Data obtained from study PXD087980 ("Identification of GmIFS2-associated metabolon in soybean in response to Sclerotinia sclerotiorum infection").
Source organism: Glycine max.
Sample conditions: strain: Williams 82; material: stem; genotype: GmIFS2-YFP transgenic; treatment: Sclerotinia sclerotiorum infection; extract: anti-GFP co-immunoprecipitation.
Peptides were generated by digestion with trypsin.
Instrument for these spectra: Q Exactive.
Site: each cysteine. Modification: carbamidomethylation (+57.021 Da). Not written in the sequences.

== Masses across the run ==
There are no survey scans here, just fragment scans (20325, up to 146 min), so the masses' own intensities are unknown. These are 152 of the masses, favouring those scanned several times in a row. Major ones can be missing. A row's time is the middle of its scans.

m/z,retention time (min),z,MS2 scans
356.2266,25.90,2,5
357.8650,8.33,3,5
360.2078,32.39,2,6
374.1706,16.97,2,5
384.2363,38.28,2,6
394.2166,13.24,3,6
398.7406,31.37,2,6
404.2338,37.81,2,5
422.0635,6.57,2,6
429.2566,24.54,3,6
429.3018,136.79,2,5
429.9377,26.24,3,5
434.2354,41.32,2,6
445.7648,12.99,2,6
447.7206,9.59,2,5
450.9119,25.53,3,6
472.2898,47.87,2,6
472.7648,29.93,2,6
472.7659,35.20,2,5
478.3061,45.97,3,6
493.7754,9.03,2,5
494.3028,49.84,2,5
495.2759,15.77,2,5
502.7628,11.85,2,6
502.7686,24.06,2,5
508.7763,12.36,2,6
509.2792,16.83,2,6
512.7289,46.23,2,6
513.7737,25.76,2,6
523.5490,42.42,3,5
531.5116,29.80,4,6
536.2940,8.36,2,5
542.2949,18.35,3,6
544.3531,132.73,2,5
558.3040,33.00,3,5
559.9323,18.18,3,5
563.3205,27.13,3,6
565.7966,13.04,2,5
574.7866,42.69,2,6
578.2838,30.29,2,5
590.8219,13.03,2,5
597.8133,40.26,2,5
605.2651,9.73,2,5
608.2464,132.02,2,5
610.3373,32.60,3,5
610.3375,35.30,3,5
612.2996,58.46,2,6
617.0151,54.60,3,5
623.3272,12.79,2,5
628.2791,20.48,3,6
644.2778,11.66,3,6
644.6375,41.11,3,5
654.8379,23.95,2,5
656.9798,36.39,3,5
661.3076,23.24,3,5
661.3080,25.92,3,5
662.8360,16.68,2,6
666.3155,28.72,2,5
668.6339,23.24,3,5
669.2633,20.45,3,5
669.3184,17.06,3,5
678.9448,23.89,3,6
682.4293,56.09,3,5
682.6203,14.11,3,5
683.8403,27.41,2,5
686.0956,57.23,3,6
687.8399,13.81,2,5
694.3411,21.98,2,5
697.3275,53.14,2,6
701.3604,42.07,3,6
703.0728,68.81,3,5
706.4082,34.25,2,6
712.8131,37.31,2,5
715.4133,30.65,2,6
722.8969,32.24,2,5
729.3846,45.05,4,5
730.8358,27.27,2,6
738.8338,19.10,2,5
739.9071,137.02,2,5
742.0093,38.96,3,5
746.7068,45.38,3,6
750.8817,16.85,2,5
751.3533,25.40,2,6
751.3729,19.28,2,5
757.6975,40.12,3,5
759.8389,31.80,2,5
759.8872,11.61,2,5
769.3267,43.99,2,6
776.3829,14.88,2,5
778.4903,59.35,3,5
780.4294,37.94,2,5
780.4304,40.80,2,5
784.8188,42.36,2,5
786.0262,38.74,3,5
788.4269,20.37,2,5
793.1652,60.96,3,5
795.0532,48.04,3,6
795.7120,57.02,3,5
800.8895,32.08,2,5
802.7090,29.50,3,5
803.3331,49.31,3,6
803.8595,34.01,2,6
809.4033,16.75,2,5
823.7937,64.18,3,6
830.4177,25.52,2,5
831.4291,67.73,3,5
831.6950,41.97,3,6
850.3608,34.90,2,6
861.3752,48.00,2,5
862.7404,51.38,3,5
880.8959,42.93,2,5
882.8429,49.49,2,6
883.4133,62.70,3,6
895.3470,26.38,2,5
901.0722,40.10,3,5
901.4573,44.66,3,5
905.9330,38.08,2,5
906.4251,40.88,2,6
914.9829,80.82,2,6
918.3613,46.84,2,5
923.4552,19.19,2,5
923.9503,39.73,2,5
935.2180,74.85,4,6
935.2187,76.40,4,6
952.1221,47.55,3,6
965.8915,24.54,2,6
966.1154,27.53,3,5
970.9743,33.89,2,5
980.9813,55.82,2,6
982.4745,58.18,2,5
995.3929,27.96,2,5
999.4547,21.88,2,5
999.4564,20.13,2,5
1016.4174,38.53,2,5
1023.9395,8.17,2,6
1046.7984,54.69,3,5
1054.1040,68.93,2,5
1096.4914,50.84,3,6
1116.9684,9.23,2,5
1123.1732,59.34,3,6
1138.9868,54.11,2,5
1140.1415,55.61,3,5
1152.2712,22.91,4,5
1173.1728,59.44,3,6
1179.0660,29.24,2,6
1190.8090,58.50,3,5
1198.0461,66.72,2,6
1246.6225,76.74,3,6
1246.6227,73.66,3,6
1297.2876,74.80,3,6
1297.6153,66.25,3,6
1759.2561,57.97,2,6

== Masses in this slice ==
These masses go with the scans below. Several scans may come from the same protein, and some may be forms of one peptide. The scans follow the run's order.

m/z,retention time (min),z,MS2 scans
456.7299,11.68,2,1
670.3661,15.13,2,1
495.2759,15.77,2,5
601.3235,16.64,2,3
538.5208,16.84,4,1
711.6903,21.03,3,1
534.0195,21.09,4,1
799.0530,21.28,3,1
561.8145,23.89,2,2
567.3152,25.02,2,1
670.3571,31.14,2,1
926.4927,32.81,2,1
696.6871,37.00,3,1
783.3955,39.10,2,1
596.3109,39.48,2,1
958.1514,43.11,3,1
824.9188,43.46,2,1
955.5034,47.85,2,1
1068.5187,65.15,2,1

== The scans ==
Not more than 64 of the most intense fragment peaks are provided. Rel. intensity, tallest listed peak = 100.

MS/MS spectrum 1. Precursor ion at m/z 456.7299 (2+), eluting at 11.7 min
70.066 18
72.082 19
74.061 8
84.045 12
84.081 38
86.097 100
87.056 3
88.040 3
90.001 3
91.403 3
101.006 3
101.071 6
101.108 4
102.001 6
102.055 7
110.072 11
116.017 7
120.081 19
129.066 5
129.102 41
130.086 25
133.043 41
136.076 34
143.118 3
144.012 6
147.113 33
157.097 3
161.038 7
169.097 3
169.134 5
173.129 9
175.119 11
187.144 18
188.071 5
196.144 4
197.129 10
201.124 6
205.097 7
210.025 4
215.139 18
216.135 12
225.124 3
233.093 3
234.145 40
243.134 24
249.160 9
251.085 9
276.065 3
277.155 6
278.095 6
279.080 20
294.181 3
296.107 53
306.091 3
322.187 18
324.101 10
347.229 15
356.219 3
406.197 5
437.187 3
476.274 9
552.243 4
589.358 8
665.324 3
Peak assignments: [(84.045, "imm(E-H2O)"), (84.081, "imm(K-NH3)"), (86.097, "imm(L/I)"), (101.108, "imm(K)"), (102.055, "imm(E)"), (129.102, "y1-H2O"), (130.086, "y1-NH3"), (133.043, "a1"), (136.076, "imm(Y)"), (147.113, "y1"), (173.129, "LS-CO internal"), (201.124, "LS internal"), (215.139, "IE-CO internal"), (216.135, "y2-H2O"), (225.124, "IE-H2O internal"), (234.145, "y2"), (243.134, "IE internal"), (249.160, "YI-CO internal"), (277.155, "YI internal"), (296.107, "a2"), (306.091, "b2-H2O"), (324.101, "b2"), (347.229, "y3"), (356.219, "IEL internal"), (406.197, "YIE internal"), (437.187, "b3"), (476.274, "y4"), (589.358, "y5")]
Likeliest peptide: CYIELSK [0.99]
Protein: UDP-arabinopyranose mutase (LOC100788017, I1J637)

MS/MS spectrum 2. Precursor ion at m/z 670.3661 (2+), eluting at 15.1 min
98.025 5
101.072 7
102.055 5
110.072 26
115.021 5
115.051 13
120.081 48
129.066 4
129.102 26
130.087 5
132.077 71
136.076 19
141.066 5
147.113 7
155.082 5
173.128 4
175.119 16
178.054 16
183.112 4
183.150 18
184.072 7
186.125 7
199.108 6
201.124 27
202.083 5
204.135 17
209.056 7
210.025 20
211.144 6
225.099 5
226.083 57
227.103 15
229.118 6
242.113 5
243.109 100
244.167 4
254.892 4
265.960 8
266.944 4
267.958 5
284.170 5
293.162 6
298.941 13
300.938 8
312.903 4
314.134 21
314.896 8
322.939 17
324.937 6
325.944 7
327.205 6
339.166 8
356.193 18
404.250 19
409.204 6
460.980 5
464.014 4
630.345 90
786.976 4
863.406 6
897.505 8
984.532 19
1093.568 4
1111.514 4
Peak assignments: [(101.072, "imm(Q)"), (102.055, "imm(E)"), (129.102, "y1-H2O"), (130.087, "y1-NH3"), (147.113, "y1"), (186.125, "y2-H2O"), (204.135, "y2"), (225.099, "b2-H2O"), (226.083, "b2-NH3"), (242.113, "SGP internal"), (243.109, "b2"), (314.134, "PES internal"), (339.166, "b3-NH3"), (356.193, "b3"), (404.250, "y4"), (630.345, "y6"), (897.505, "y9"), (984.532, "y10")]
Likeliest peptide: NQISGPIPESLGK [0.99]
Protein: Leucine rich repeat protein (LOC100804739, C6ZS03)

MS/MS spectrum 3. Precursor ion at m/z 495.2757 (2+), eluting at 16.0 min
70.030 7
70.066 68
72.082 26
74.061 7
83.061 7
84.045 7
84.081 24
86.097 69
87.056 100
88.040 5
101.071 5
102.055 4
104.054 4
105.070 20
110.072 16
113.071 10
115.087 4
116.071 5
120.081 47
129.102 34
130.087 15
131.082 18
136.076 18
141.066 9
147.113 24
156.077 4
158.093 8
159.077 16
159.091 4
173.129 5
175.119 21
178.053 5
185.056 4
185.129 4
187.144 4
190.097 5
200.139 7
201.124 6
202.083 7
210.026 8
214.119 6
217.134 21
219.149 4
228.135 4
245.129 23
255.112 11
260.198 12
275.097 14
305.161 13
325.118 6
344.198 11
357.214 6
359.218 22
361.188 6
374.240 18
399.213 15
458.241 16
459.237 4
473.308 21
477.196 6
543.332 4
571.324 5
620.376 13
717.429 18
Peak assignments: [(70.066, "imm(P)"), (72.082, "imm(V)"), (84.081, "imm(K-NH3)"), (86.097, "imm(L/I)"), (87.056, "imm(N)"), (120.081, "imm(F)"), (129.102, "y1-H2O"), (130.087, "y1-NH3"), (131.082, "a2"), (141.066, "b2-H2O"), (147.113, "y1"), (159.077, "b2"), (200.139, "NL-CO internal"), (202.083, "SN internal"), (214.119, "VN internal"), (217.134, "PF-CO internal"), (228.135, "NL internal"), (245.129, "PF internal"), (255.112, "b3-H2O"), (260.198, "y2"), (344.198, "PFV internal"), (357.214, "y3-NH3"), (359.218, "y6++"), (361.188, "FVN internal"), (374.240, "y3"), (458.241, "NPFV internal"), (473.308, "y4"), (571.324, "PFVNL internal"), (620.376, "y5"), (717.429, "y6")]
Likeliest peptide: ASNPFVNLK [0.99]
Protein: UDP-arabinopyranose mutase (LOC100788017, I1J637)

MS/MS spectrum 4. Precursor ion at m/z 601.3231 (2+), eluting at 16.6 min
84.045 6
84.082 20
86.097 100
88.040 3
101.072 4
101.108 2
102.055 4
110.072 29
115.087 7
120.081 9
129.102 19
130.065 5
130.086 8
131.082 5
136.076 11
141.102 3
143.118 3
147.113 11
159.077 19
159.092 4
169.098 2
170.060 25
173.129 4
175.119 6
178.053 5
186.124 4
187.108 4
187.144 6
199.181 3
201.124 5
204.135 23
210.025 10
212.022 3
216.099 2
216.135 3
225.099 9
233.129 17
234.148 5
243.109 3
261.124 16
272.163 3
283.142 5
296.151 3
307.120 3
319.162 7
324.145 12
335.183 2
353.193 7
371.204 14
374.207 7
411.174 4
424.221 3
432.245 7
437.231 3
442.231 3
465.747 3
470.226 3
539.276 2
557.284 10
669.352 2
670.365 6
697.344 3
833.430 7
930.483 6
Peak assignments: [(84.082, "imm(K-NH3)"), (86.097, "imm(L/I)"), (101.108, "imm(K)"), (110.072, "imm(H)"), (129.102, "y1-H2O"), (130.086, "y1-NH3"), (131.082, "a2"), (136.076, "imm(Y)"), (147.113, "y1"), (159.077, "b2"), (159.092, "imm(W)"), (216.135, "y2-H2O"), (225.099, "HS internal"), (233.129, "PY-CO internal"), (234.148, "y2"), (261.124, "PY internal"), (272.163, "b3"), (296.151, "WH-CO internal"), (324.145, "WH internal"), (353.193, "y3-H2O"), (371.204, "y3"), (374.207, "LPY internal"), (437.231, "IWH internal"), (465.747, "y7++"), (539.276, "y4-H2O"), (557.284, "y4"), (670.365, "y5"), (697.344, "PYIWH internal"), (833.430, "y6"), (930.483, "y7")]
Likeliest peptide: TGLPYIWHSK [0.99]
Protein: UDP-arabinopyranose mutase (LOC100788017, I1J637)

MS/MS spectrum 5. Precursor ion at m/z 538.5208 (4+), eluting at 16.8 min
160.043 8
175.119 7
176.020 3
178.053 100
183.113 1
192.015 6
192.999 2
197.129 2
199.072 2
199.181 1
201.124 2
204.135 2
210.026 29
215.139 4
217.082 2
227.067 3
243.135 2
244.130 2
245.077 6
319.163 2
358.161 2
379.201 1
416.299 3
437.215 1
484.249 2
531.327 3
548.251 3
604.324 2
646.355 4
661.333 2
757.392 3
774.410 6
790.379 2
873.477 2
Peak assignments: [(175.119, "y1"), (379.201, "y6-NH3++"), (416.299, "y3"), (484.249, "b5-CH4SO"), (531.327, "y4"), (548.251, "b5"), (646.355, "y5"), (661.333, "b6"), (757.392, "y6-NH3"), (774.410, "y6"), (790.379, "b7"), (873.477, "y7")]
Likeliest peptide: KGM(+15.99)SQLELEDEVQDDLKR via the M+2 peak [0.99]
Protein: Coatomer subunit beta (LOC100802469, I1KG56)

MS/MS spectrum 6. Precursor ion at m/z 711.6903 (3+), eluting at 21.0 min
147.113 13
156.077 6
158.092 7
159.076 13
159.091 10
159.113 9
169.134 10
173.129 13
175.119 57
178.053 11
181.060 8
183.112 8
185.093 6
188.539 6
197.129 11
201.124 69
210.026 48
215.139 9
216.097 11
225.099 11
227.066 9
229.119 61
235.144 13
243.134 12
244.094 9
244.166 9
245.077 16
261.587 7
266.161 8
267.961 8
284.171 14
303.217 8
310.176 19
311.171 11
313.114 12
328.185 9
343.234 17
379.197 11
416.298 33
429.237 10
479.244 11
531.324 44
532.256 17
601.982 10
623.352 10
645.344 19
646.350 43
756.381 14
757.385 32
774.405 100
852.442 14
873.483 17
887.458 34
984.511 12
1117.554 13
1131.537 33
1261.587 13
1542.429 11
Peak assignments: [(158.092, "y1-NH3"), (175.119, "y1"), (201.124, "EV-CO internal"), (215.139, "LE-CO internal"), (216.097, "SQ internal"), (227.066, "ED-H2O internal"), (229.119, "EV internal"), (243.134, "LE internal"), (244.094, "QD internal"), (245.077, "ED internal"), (266.161, "y4++"), (303.217, "y2"), (379.197, "y6-NH3++"), (416.298, "y3"), (531.324, "y4"), (532.256, "b5"), (645.344, "b6"), (646.350, "y5"), (756.381, "b7-H2O"), (757.385, "y6-NH3"), (774.405, "y6"), (873.483, "y7"), (887.458, "b8"), (984.511, "y8-H2O"), (1117.554, "y9"), (1131.537, "b10")]
Likeliest peptide: KGMSQLELEDEVQDDLKR [0.99]
Protein: Coatomer subunit beta (LOC100802469, I1KG56)

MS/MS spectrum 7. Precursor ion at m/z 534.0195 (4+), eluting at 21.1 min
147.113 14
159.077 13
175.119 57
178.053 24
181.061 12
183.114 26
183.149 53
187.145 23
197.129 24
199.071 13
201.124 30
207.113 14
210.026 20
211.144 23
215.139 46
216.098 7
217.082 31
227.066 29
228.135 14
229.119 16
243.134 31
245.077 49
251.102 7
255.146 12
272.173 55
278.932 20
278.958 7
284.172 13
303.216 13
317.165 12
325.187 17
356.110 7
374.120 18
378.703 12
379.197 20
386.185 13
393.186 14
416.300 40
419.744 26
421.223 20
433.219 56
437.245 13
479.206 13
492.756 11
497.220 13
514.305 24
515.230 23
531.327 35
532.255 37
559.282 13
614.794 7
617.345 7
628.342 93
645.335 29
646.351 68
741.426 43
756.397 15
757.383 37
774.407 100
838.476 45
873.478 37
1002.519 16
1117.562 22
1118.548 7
The same neutral mass as scan 6, at another charge and at about the same time. Shared peaks include that scan's y1, y2, y3, y4, y5, y6, y7 and y9.
Peak assignments: [(175.119, "y1"), (201.124, "EV-CO internal"), (215.139, "LE-CO internal"), (216.098, "SQ internal"), (217.082, "ED-CO internal"), (227.066, "ED-H2O internal"), (228.135, "VQ internal"), (229.119, "EV internal"), (243.134, "LE internal"), (245.077, "ED internal"), (303.216, "y2"), (317.165, "b3"), (356.110, "EDE-H2O internal"), (374.120, "EDE internal"), (378.703, "y6-H2O++"), (379.197, "y6-NH3++"), (386.185, "b4-H2O"), (416.300, "y3"), (437.245, "y7++"), (492.756, "y8-H2O++"), (514.305, "y4-NH3"), (515.230, "b5-NH3"), (531.327, "y4"), (532.255, "b5"), (559.282, "y9++"), (614.794, "y10-H2O++"), (617.345, "a6"), (628.342, "y5-H2O"), (645.335, "b6"), (646.351, "y5"), (756.397, "y6-H2O"), (757.383, "y6-NH3"), (774.407, "y6"), (873.478, "y7"), (1002.519, "y8"), (1117.562, "y9")]
Likeliest peptide: KGMSQLELEDEVQDDLKR [0.99]
Protein: Coatomer subunit beta (LOC100802469, I1KG56)

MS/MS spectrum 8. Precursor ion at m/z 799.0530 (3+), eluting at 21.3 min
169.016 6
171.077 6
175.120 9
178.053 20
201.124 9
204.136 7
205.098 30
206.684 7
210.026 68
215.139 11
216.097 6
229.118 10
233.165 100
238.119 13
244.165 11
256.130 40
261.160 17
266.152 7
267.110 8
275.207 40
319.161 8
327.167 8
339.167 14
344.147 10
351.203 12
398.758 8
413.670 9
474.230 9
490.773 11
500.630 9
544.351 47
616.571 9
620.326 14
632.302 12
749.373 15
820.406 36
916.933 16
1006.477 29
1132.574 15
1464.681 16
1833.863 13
Peak assignments: [(233.165, "a2"), (238.119, "TPG-H2O internal"), (256.130, "TPG internal"), (261.160, "b2"), (275.207, "y2"), (620.326, "y5"), (749.373, "y6"), (820.406, "y7"), (916.933, "y16++"), (1006.477, "y8"), (1464.681, "y12")]
Likeliest peptide: LFGGSTPGTITNNEWAEETDKK [0.90]
Protein: Uncharacterized protein (LOC100791001, I1KW16)

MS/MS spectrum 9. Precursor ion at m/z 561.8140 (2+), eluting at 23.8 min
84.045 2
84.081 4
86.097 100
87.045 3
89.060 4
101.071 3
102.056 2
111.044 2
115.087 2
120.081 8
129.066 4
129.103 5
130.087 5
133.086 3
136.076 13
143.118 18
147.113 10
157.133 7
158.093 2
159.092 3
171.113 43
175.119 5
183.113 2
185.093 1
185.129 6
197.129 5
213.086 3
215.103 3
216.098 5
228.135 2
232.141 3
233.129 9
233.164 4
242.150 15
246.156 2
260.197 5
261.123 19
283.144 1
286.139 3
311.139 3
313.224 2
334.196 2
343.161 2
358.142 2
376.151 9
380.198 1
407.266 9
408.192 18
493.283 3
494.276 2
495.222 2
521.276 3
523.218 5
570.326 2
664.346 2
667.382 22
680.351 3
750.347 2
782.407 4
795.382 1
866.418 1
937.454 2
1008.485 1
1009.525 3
Peak assignments: [(84.081, "imm(K-NH3)"), (86.097, "imm(L/I)"), (101.071, "GA-CO internal"), (120.081, "imm(F)"), (129.066, "GA internal"), (129.103, "y1-H2O"), (130.087, "y1-NH3"), (136.076, "imm(Y)"), (143.118, "a2"), (147.113, "y1"), (171.113, "b2"), (185.093, "DP-CO internal"), (213.086, "DP internal"), (215.103, "VD internal"), (228.135, "GAV internal"), (233.129, "PY-CO internal"), (242.150, "b3"), (260.197, "y2"), (261.123, "PY internal"), (283.144, "YF-CO internal"), (286.139, "AVD internal"), (311.139, "YF internal"), (334.196, "y5++"), (343.161, "GAVD internal"), (376.151, "DPY internal"), (407.266, "y3"), (408.192, "PYF internal"), (521.276, "PYFI internal"), (523.218, "DPYF internal"), (570.326, "y4"), (667.382, "y5"), (782.407, "y6")]
Likeliest peptide: LGAVDPYFIK [0.99]
Protein: UDP-arabinopyranose mutase (LOC100788017, I1J637)

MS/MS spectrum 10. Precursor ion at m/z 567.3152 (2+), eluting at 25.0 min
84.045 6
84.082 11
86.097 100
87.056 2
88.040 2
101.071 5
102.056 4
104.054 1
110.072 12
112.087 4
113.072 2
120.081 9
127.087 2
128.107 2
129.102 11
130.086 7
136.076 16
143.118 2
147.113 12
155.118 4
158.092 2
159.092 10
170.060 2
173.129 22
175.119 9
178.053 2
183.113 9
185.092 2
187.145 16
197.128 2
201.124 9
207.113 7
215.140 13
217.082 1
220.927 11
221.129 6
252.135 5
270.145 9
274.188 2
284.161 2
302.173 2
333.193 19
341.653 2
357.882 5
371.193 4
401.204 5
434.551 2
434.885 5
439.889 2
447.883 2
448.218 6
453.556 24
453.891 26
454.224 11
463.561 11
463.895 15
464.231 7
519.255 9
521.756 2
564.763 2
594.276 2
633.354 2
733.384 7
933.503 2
Peak assignments: [(84.082, "imm(K-NH3)"), (86.097, "imm(L/I)"), (88.040, "imm(D)"), (129.102, "y1-H2O"), (130.086, "y1-NH3"), (147.113, "y1"), (159.092, "imm(W)"), (173.129, "a2"), (183.113, "b2-H2O"), (187.145, "IT-CO internal"), (197.128, "IT-H2O internal"), (201.124, "b2"), (215.140, "IT internal"), (270.145, "b3-H2O"), (284.161, "SIT-H2O internal"), (302.173, "SIT internal"), (333.193, "y2"), (401.204, "TIAD internal"), (448.218, "y3"), (519.255, "y4"), (733.384, "y6"), (933.503, "y8")]
Likeliest peptide: LSSITIADWK [0.99]
Protein: Leucine rich repeat protein (LOC100804739, C6ZS03)

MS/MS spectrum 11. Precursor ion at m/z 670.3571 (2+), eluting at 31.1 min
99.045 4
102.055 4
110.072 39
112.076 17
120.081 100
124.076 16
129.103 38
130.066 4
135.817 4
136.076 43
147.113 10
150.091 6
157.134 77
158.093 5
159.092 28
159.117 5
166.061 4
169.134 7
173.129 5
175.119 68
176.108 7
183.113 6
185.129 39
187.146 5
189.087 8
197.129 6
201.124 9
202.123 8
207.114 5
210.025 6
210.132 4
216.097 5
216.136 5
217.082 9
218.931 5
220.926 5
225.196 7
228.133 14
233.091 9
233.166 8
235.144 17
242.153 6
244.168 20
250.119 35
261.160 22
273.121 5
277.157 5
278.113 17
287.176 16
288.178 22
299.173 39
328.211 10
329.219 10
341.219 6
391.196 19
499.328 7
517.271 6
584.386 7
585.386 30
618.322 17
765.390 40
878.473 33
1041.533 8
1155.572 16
Peak assignments: [(120.081, "imm(F)"), (136.076, "imm(Y)"), (157.134, "a2"), (158.093, "y1-NH3"), (175.119, "y1"), (185.129, "b2"), (216.097, "TN internal"), (228.133, "IN internal"), (233.166, "LF-CO internal"), (250.119, "NY-CO internal"), (261.160, "LF internal"), (273.121, "y2-NH3"), (277.157, "YL internal"), (278.113, "NY internal"), (299.173, "b3"), (391.196, "INY internal"), (517.271, "y4"), (618.322, "y5"), (765.390, "y6"), (878.473, "y7"), (1041.533, "y8"), (1155.572, "y9")]
Likeliest peptide: AINYLFTNIDR [0.99]
Protein: Coatomer subunit beta (LOC100802469, I1KG56)

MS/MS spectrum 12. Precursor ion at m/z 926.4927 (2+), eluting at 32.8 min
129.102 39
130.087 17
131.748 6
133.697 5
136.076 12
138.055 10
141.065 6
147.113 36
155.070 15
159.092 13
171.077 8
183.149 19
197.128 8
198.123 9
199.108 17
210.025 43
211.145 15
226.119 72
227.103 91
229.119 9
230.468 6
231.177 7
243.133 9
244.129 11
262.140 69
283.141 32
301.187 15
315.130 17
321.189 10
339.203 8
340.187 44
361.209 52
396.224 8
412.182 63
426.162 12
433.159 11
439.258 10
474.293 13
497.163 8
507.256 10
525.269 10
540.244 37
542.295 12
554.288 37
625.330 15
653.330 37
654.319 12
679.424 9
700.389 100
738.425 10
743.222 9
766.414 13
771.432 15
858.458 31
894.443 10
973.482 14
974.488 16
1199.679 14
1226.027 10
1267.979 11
Peak assignments: [(129.102, "y1-H2O"), (130.087, "y1-NH3"), (147.113, "y1"), (183.149, "a2"), (211.145, "b2"), (244.129, "y2-H2O"), (262.140, "y2"), (283.141, "PQG internal"), (315.130, "QGE internal"), (321.189, "b3-H2O"), (339.203, "b3"), (340.187, "PEI internal"), (361.209, "y3"), (396.224, "b4"), (412.182, "PQGE internal"), (439.258, "PEIV internal"), (474.293, "y4"), (507.256, "b5-H2O"), (525.269, "b5"), (540.244, "PQGEQ internal"), (625.330, "a6"), (653.330, "b6"), (700.389, "y6"), (766.414, "b7"), (771.432, "y7"), (858.458, "y8"), (973.482, "y9"), (974.488, "y9 isotope")]
Likeliest peptide: LPQGEQLLDSAPEIVDK [0.99]
Protein: Coatomer subunit beta (LOC100802469, I1KG56)

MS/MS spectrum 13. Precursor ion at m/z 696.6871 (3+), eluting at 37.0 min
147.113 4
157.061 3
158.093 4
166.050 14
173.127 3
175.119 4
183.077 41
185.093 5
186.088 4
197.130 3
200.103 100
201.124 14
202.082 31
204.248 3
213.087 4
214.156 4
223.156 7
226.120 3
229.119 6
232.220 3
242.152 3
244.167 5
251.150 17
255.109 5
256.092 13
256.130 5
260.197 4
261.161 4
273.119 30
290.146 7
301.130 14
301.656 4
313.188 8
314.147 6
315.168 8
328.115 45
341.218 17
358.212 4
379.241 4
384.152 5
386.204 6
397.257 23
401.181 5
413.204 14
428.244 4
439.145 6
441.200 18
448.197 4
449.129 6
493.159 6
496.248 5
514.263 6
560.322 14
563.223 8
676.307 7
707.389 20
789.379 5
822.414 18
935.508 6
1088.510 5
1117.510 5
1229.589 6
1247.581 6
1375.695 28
Peak assignments: [(147.113, "y1"), (183.077, "b2-NH3"), (200.103, "b2"), (255.109, "SNA-H2O internal"), (260.197, "y2"), (273.119, "SNA internal"), (313.188, "b3"), (314.147, "NAQ internal"), (315.168, "ISN internal"), (328.115, "PDD internal"), (386.204, "ISNA internal"), (397.257, "y3"), (401.181, "SNAQ internal"), (441.200, "PDDL internal"), (448.197, "FYH internal"), (496.248, "b5-H2O"), (514.263, "b5"), (560.322, "y4"), (563.223, "DFYH internal"), (707.389, "y5"), (822.414, "y6"), (935.508, "y7"), (1375.695, "y11")]
Likeliest peptide: AQISNAQPDDLIDFYHLK [0.99]
Protein: Coatomer subunit beta (LOC100802469, I1KG56)

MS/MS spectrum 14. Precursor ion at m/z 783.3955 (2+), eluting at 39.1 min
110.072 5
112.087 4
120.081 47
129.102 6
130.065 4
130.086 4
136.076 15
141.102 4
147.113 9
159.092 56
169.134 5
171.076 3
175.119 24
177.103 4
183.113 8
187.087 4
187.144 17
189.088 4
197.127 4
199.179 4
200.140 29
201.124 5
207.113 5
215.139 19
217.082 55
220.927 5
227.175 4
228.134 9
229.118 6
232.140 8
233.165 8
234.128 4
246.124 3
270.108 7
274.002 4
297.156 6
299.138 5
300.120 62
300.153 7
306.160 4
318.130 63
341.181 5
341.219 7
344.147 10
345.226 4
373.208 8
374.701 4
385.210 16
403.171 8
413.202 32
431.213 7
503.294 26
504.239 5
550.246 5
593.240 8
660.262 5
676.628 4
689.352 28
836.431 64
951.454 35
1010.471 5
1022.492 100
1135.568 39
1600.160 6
Peak assignments: [(112.087, "imm(R-NH3)"), (120.081, "imm(F)"), (175.119, "y1"), (187.144, "TL-CO internal"), (189.088, "a2"), (197.127, "TL-H2O internal"), (199.179, "LI-CO internal"), (215.139, "TL internal"), (217.082, "b2"), (227.175, "LI internal"), (232.140, "y2"), (300.120, "b3-H2O"), (300.153, "IAD internal"), (318.130, "b3"), (345.226, "y3"), (413.202, "b4-H2O"), (431.213, "b4"), (503.294, "y5"), (689.352, "y7"), (836.431, "y8"), (951.454, "y9"), (1022.492, "y10"), (1135.568, "y11")]
Likeliest peptide: TDTLIADFGESAIGR [0.99]
Protein: Alkaline/neutral invertase (LOC100781129, I1LD52)

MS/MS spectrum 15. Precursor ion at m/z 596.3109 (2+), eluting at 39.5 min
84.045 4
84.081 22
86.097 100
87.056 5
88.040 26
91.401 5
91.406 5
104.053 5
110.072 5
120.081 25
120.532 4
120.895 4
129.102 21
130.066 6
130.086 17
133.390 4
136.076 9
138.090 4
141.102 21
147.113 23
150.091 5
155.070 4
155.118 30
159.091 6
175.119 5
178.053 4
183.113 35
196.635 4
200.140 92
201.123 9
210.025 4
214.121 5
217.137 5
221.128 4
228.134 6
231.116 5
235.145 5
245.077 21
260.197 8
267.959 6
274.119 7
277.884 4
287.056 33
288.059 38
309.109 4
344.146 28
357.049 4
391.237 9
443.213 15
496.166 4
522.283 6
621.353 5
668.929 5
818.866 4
Peak assignments: [(84.045, "imm(E-H2O)"), (84.081, "imm(K-NH3)"), (86.097, "imm(L/I)"), (87.056, "a1"), (88.040, "imm(D)"), (104.053, "imm(M)"), (129.102, "y1-H2O"), (130.086, "y1-NH3"), (147.113, "y1"), (200.140, "a2"), (228.134, "b2"), (260.197, "y2"), (344.146, "DEV internal"), (391.237, "y3"), (443.213, "DEVV internal"), (522.283, "y4"), (621.353, "y5")]
Likeliest peptide: NIDEVVMMLK [0.85]
Protein: Coatomer subunit beta (LOC100802469, I1KG56)

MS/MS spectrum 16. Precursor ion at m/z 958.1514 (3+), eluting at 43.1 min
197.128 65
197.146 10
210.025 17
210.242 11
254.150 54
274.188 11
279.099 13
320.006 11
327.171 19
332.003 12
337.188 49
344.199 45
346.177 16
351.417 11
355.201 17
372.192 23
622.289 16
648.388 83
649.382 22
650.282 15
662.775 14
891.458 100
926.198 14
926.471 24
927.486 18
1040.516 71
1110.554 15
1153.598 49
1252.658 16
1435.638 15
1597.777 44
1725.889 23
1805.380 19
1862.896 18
Peak assignments: [(254.150, "PVG internal"), (274.188, "y2"), (648.388, "y5"), (926.471, "y7"), (1040.516, "y8"), (1153.598, "y9"), (1252.658, "y10"), (1597.777, "y13"), (1862.896, "y15")]
Likeliest peptide: GQPVGTIAAVDHQSEEVLNYDQVFVR via the M+1 peak [0.90]
Protein: Alkaline/neutral invertase (LOC100781129, I1LD52)

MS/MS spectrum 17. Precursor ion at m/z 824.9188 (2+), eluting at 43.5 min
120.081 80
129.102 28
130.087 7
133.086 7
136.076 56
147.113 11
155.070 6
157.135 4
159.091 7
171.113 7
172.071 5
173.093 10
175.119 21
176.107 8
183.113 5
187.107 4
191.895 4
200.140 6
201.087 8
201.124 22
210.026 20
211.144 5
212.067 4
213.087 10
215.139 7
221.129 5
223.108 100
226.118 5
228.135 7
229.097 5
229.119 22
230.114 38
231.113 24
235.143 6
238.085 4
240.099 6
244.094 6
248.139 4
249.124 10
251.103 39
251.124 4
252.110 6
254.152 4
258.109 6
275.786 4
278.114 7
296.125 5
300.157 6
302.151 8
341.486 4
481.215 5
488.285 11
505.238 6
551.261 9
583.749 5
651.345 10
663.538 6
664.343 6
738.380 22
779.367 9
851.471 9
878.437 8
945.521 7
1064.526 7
Peak assignments: [(120.081, "imm(F)"), (129.102, "y1-H2O"), (130.087, "y1-NH3"), (136.076, "imm(Y)"), (147.113, "y1"), (173.093, "TA internal"), (183.113, "LS-H2O internal"), (200.140, "NL-CO internal"), (201.124, "LS internal"), (221.129, "FT-CO internal"), (223.108, "a2"), (228.135, "NL internal"), (229.119, "LD internal"), (231.113, "FT-H2O internal"), (249.124, "FT internal"), (251.103, "b2"), (278.114, "YN internal"), (300.157, "ALD internal"), (481.215, "b4-H2O"), (488.285, "y4"), (505.238, "YNNL internal"), (651.345, "y5"), (738.380, "y6"), (851.471, "y7")]
Likeliest peptide: SYFTALDLSYNNLK [0.90]
Protein: Leucine rich repeat protein (LOC100804739, C6ZS03)

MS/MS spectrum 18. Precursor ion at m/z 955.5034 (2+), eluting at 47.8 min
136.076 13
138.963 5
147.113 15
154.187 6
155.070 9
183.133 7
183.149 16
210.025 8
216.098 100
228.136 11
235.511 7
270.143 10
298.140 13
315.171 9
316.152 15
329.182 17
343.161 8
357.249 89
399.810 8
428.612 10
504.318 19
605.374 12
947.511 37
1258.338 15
Peak assignments: [(136.076, "imm(Y)"), (147.113, "y1"), (216.098, "b2"), (228.136, "NL internal"), (298.140, "LSD-H2O internal"), (316.152, "LSD internal"), (329.182, "b3"), (343.161, "AVGD internal"), (357.249, "y3"), (504.318, "y4"), (947.511, "y9")]
Likeliest peptide: TNLSDVYAVGDVATFPLK [0.90]
Protein: monodehydroascorbate reductase (NADH) (LOC100787700, A0A0R0I177)

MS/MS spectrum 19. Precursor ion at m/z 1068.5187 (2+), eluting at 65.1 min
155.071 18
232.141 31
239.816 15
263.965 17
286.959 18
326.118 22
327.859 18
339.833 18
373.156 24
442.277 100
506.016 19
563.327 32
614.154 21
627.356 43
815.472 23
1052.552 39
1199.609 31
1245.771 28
Peak assignments: [(232.141, "y2"), (373.156, "GPAM(+15.99) internal"), (442.277, "y4"), (563.327, "b6"), (627.356, "y6"), (1052.552, "y11-CH4SO"), (1199.609, "y12-CH4SO")]
Likeliest peptide: (-17.03)-QLIGPAM(+15.99)YFGLM(+15.99)GDGQPIGR [0.60]
Protein: UDP-arabinopyranose mutase (LOC100788017, I1J637), if the peptide is right

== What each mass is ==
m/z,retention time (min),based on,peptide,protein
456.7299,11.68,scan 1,CYIELSK,UDP-arabinopyranose mutase (I1J637)
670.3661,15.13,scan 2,NQISGPIPESLGK,Leucine rich repeat protein (C6ZS03)
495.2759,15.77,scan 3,ASNPFVNLK,UDP-arabinopyranose mutase (I1J637)
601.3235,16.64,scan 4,TGLPYIWHSK,UDP-arabinopyranose mutase (I1J637)
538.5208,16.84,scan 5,KGM(+15.99)SQLELEDEVQDDLKR via the M+2 peak,Coatomer subunit beta (I1KG56)
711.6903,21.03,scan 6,KGMSQLELEDEVQDDLKR,Coatomer subunit beta (I1KG56)
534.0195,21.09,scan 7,KGMSQLELEDEVQDDLKR,Coatomer subunit beta (I1KG56)
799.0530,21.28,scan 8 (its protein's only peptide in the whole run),LFGGSTPGTITNNEWAEETDKK,Uncharacterized protein (I1KW16) (rests on one peptide)
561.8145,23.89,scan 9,LGAVDPYFIK,UDP-arabinopyranose mutase (I1J637)
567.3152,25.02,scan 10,LSSITIADWK,Leucine rich repeat protein (C6ZS03)
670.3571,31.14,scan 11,AINYLFTNIDR,Coatomer subunit beta (I1KG56)
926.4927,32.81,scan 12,LPQGEQLLDSAPEIVDK,Coatomer subunit beta (I1KG56)
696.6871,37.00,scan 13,AQISNAQPDDLIDFYHLK,Coatomer subunit beta (I1KG56)
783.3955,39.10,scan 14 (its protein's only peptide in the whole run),TDTLIADFGESAIGR,Alkaline/neutral invertase (I1LD52) (rests on one peptide)
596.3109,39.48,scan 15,NIDEVVMMLK,Coatomer subunit beta (I1KG56)
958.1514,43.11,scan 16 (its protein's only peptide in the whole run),GQPVGTIAAVDHQSEEVLNYDQVFVR via the M+1 peak,Alkaline/neutral invertase (I1LD52) (rests on one peptide)
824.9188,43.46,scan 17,SYFTALDLSYNNLK,Leucine rich repeat protein (C6ZS03)
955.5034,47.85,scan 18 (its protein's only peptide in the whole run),TNLSDVYAVGDVATFPLK,monodehydroascorbate reductase (NADH) (A0A0R0I177) (rests on one peptide)
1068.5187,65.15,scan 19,(-17.03)-QLIGPAM(+15.99)YFGLM(+15.99)GDGQPIGR (uncertain),"UDP-arabinopyranose mutase (I1J637), if the peptide is right"

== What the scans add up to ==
- Scans 1, 3, 4 and 9: 4 peptides of UDP-arabinopyranose mutase (LOC100788017, I1J637). These scans cover residues 263-281, 312-318 and 324-333 of its 368 residues. Scan 19 may belong here too.
- Scans 2, 10 and 17: 3 peptides of Leucine rich repeat protein (LOC100804739, C6ZS03). These scans cover residues 109-118, 238-250 and 299-312 of its 368 residues.
- Scans 5, 6, 7, 11, 12, 13 and 15: 5 peptides of Coatomer subunit beta (LOC100802469, I1KG56). These scans cover residues 161-177, 203-213, 348-357, 663-680 and 683-700 of its 950 residues.
- Scans 14 and 16: 2 peptides of Alkaline/neutral invertase (LOC100781129, I1LD52). These scans cover residues 105-130 and 189-203 of its 555 residues.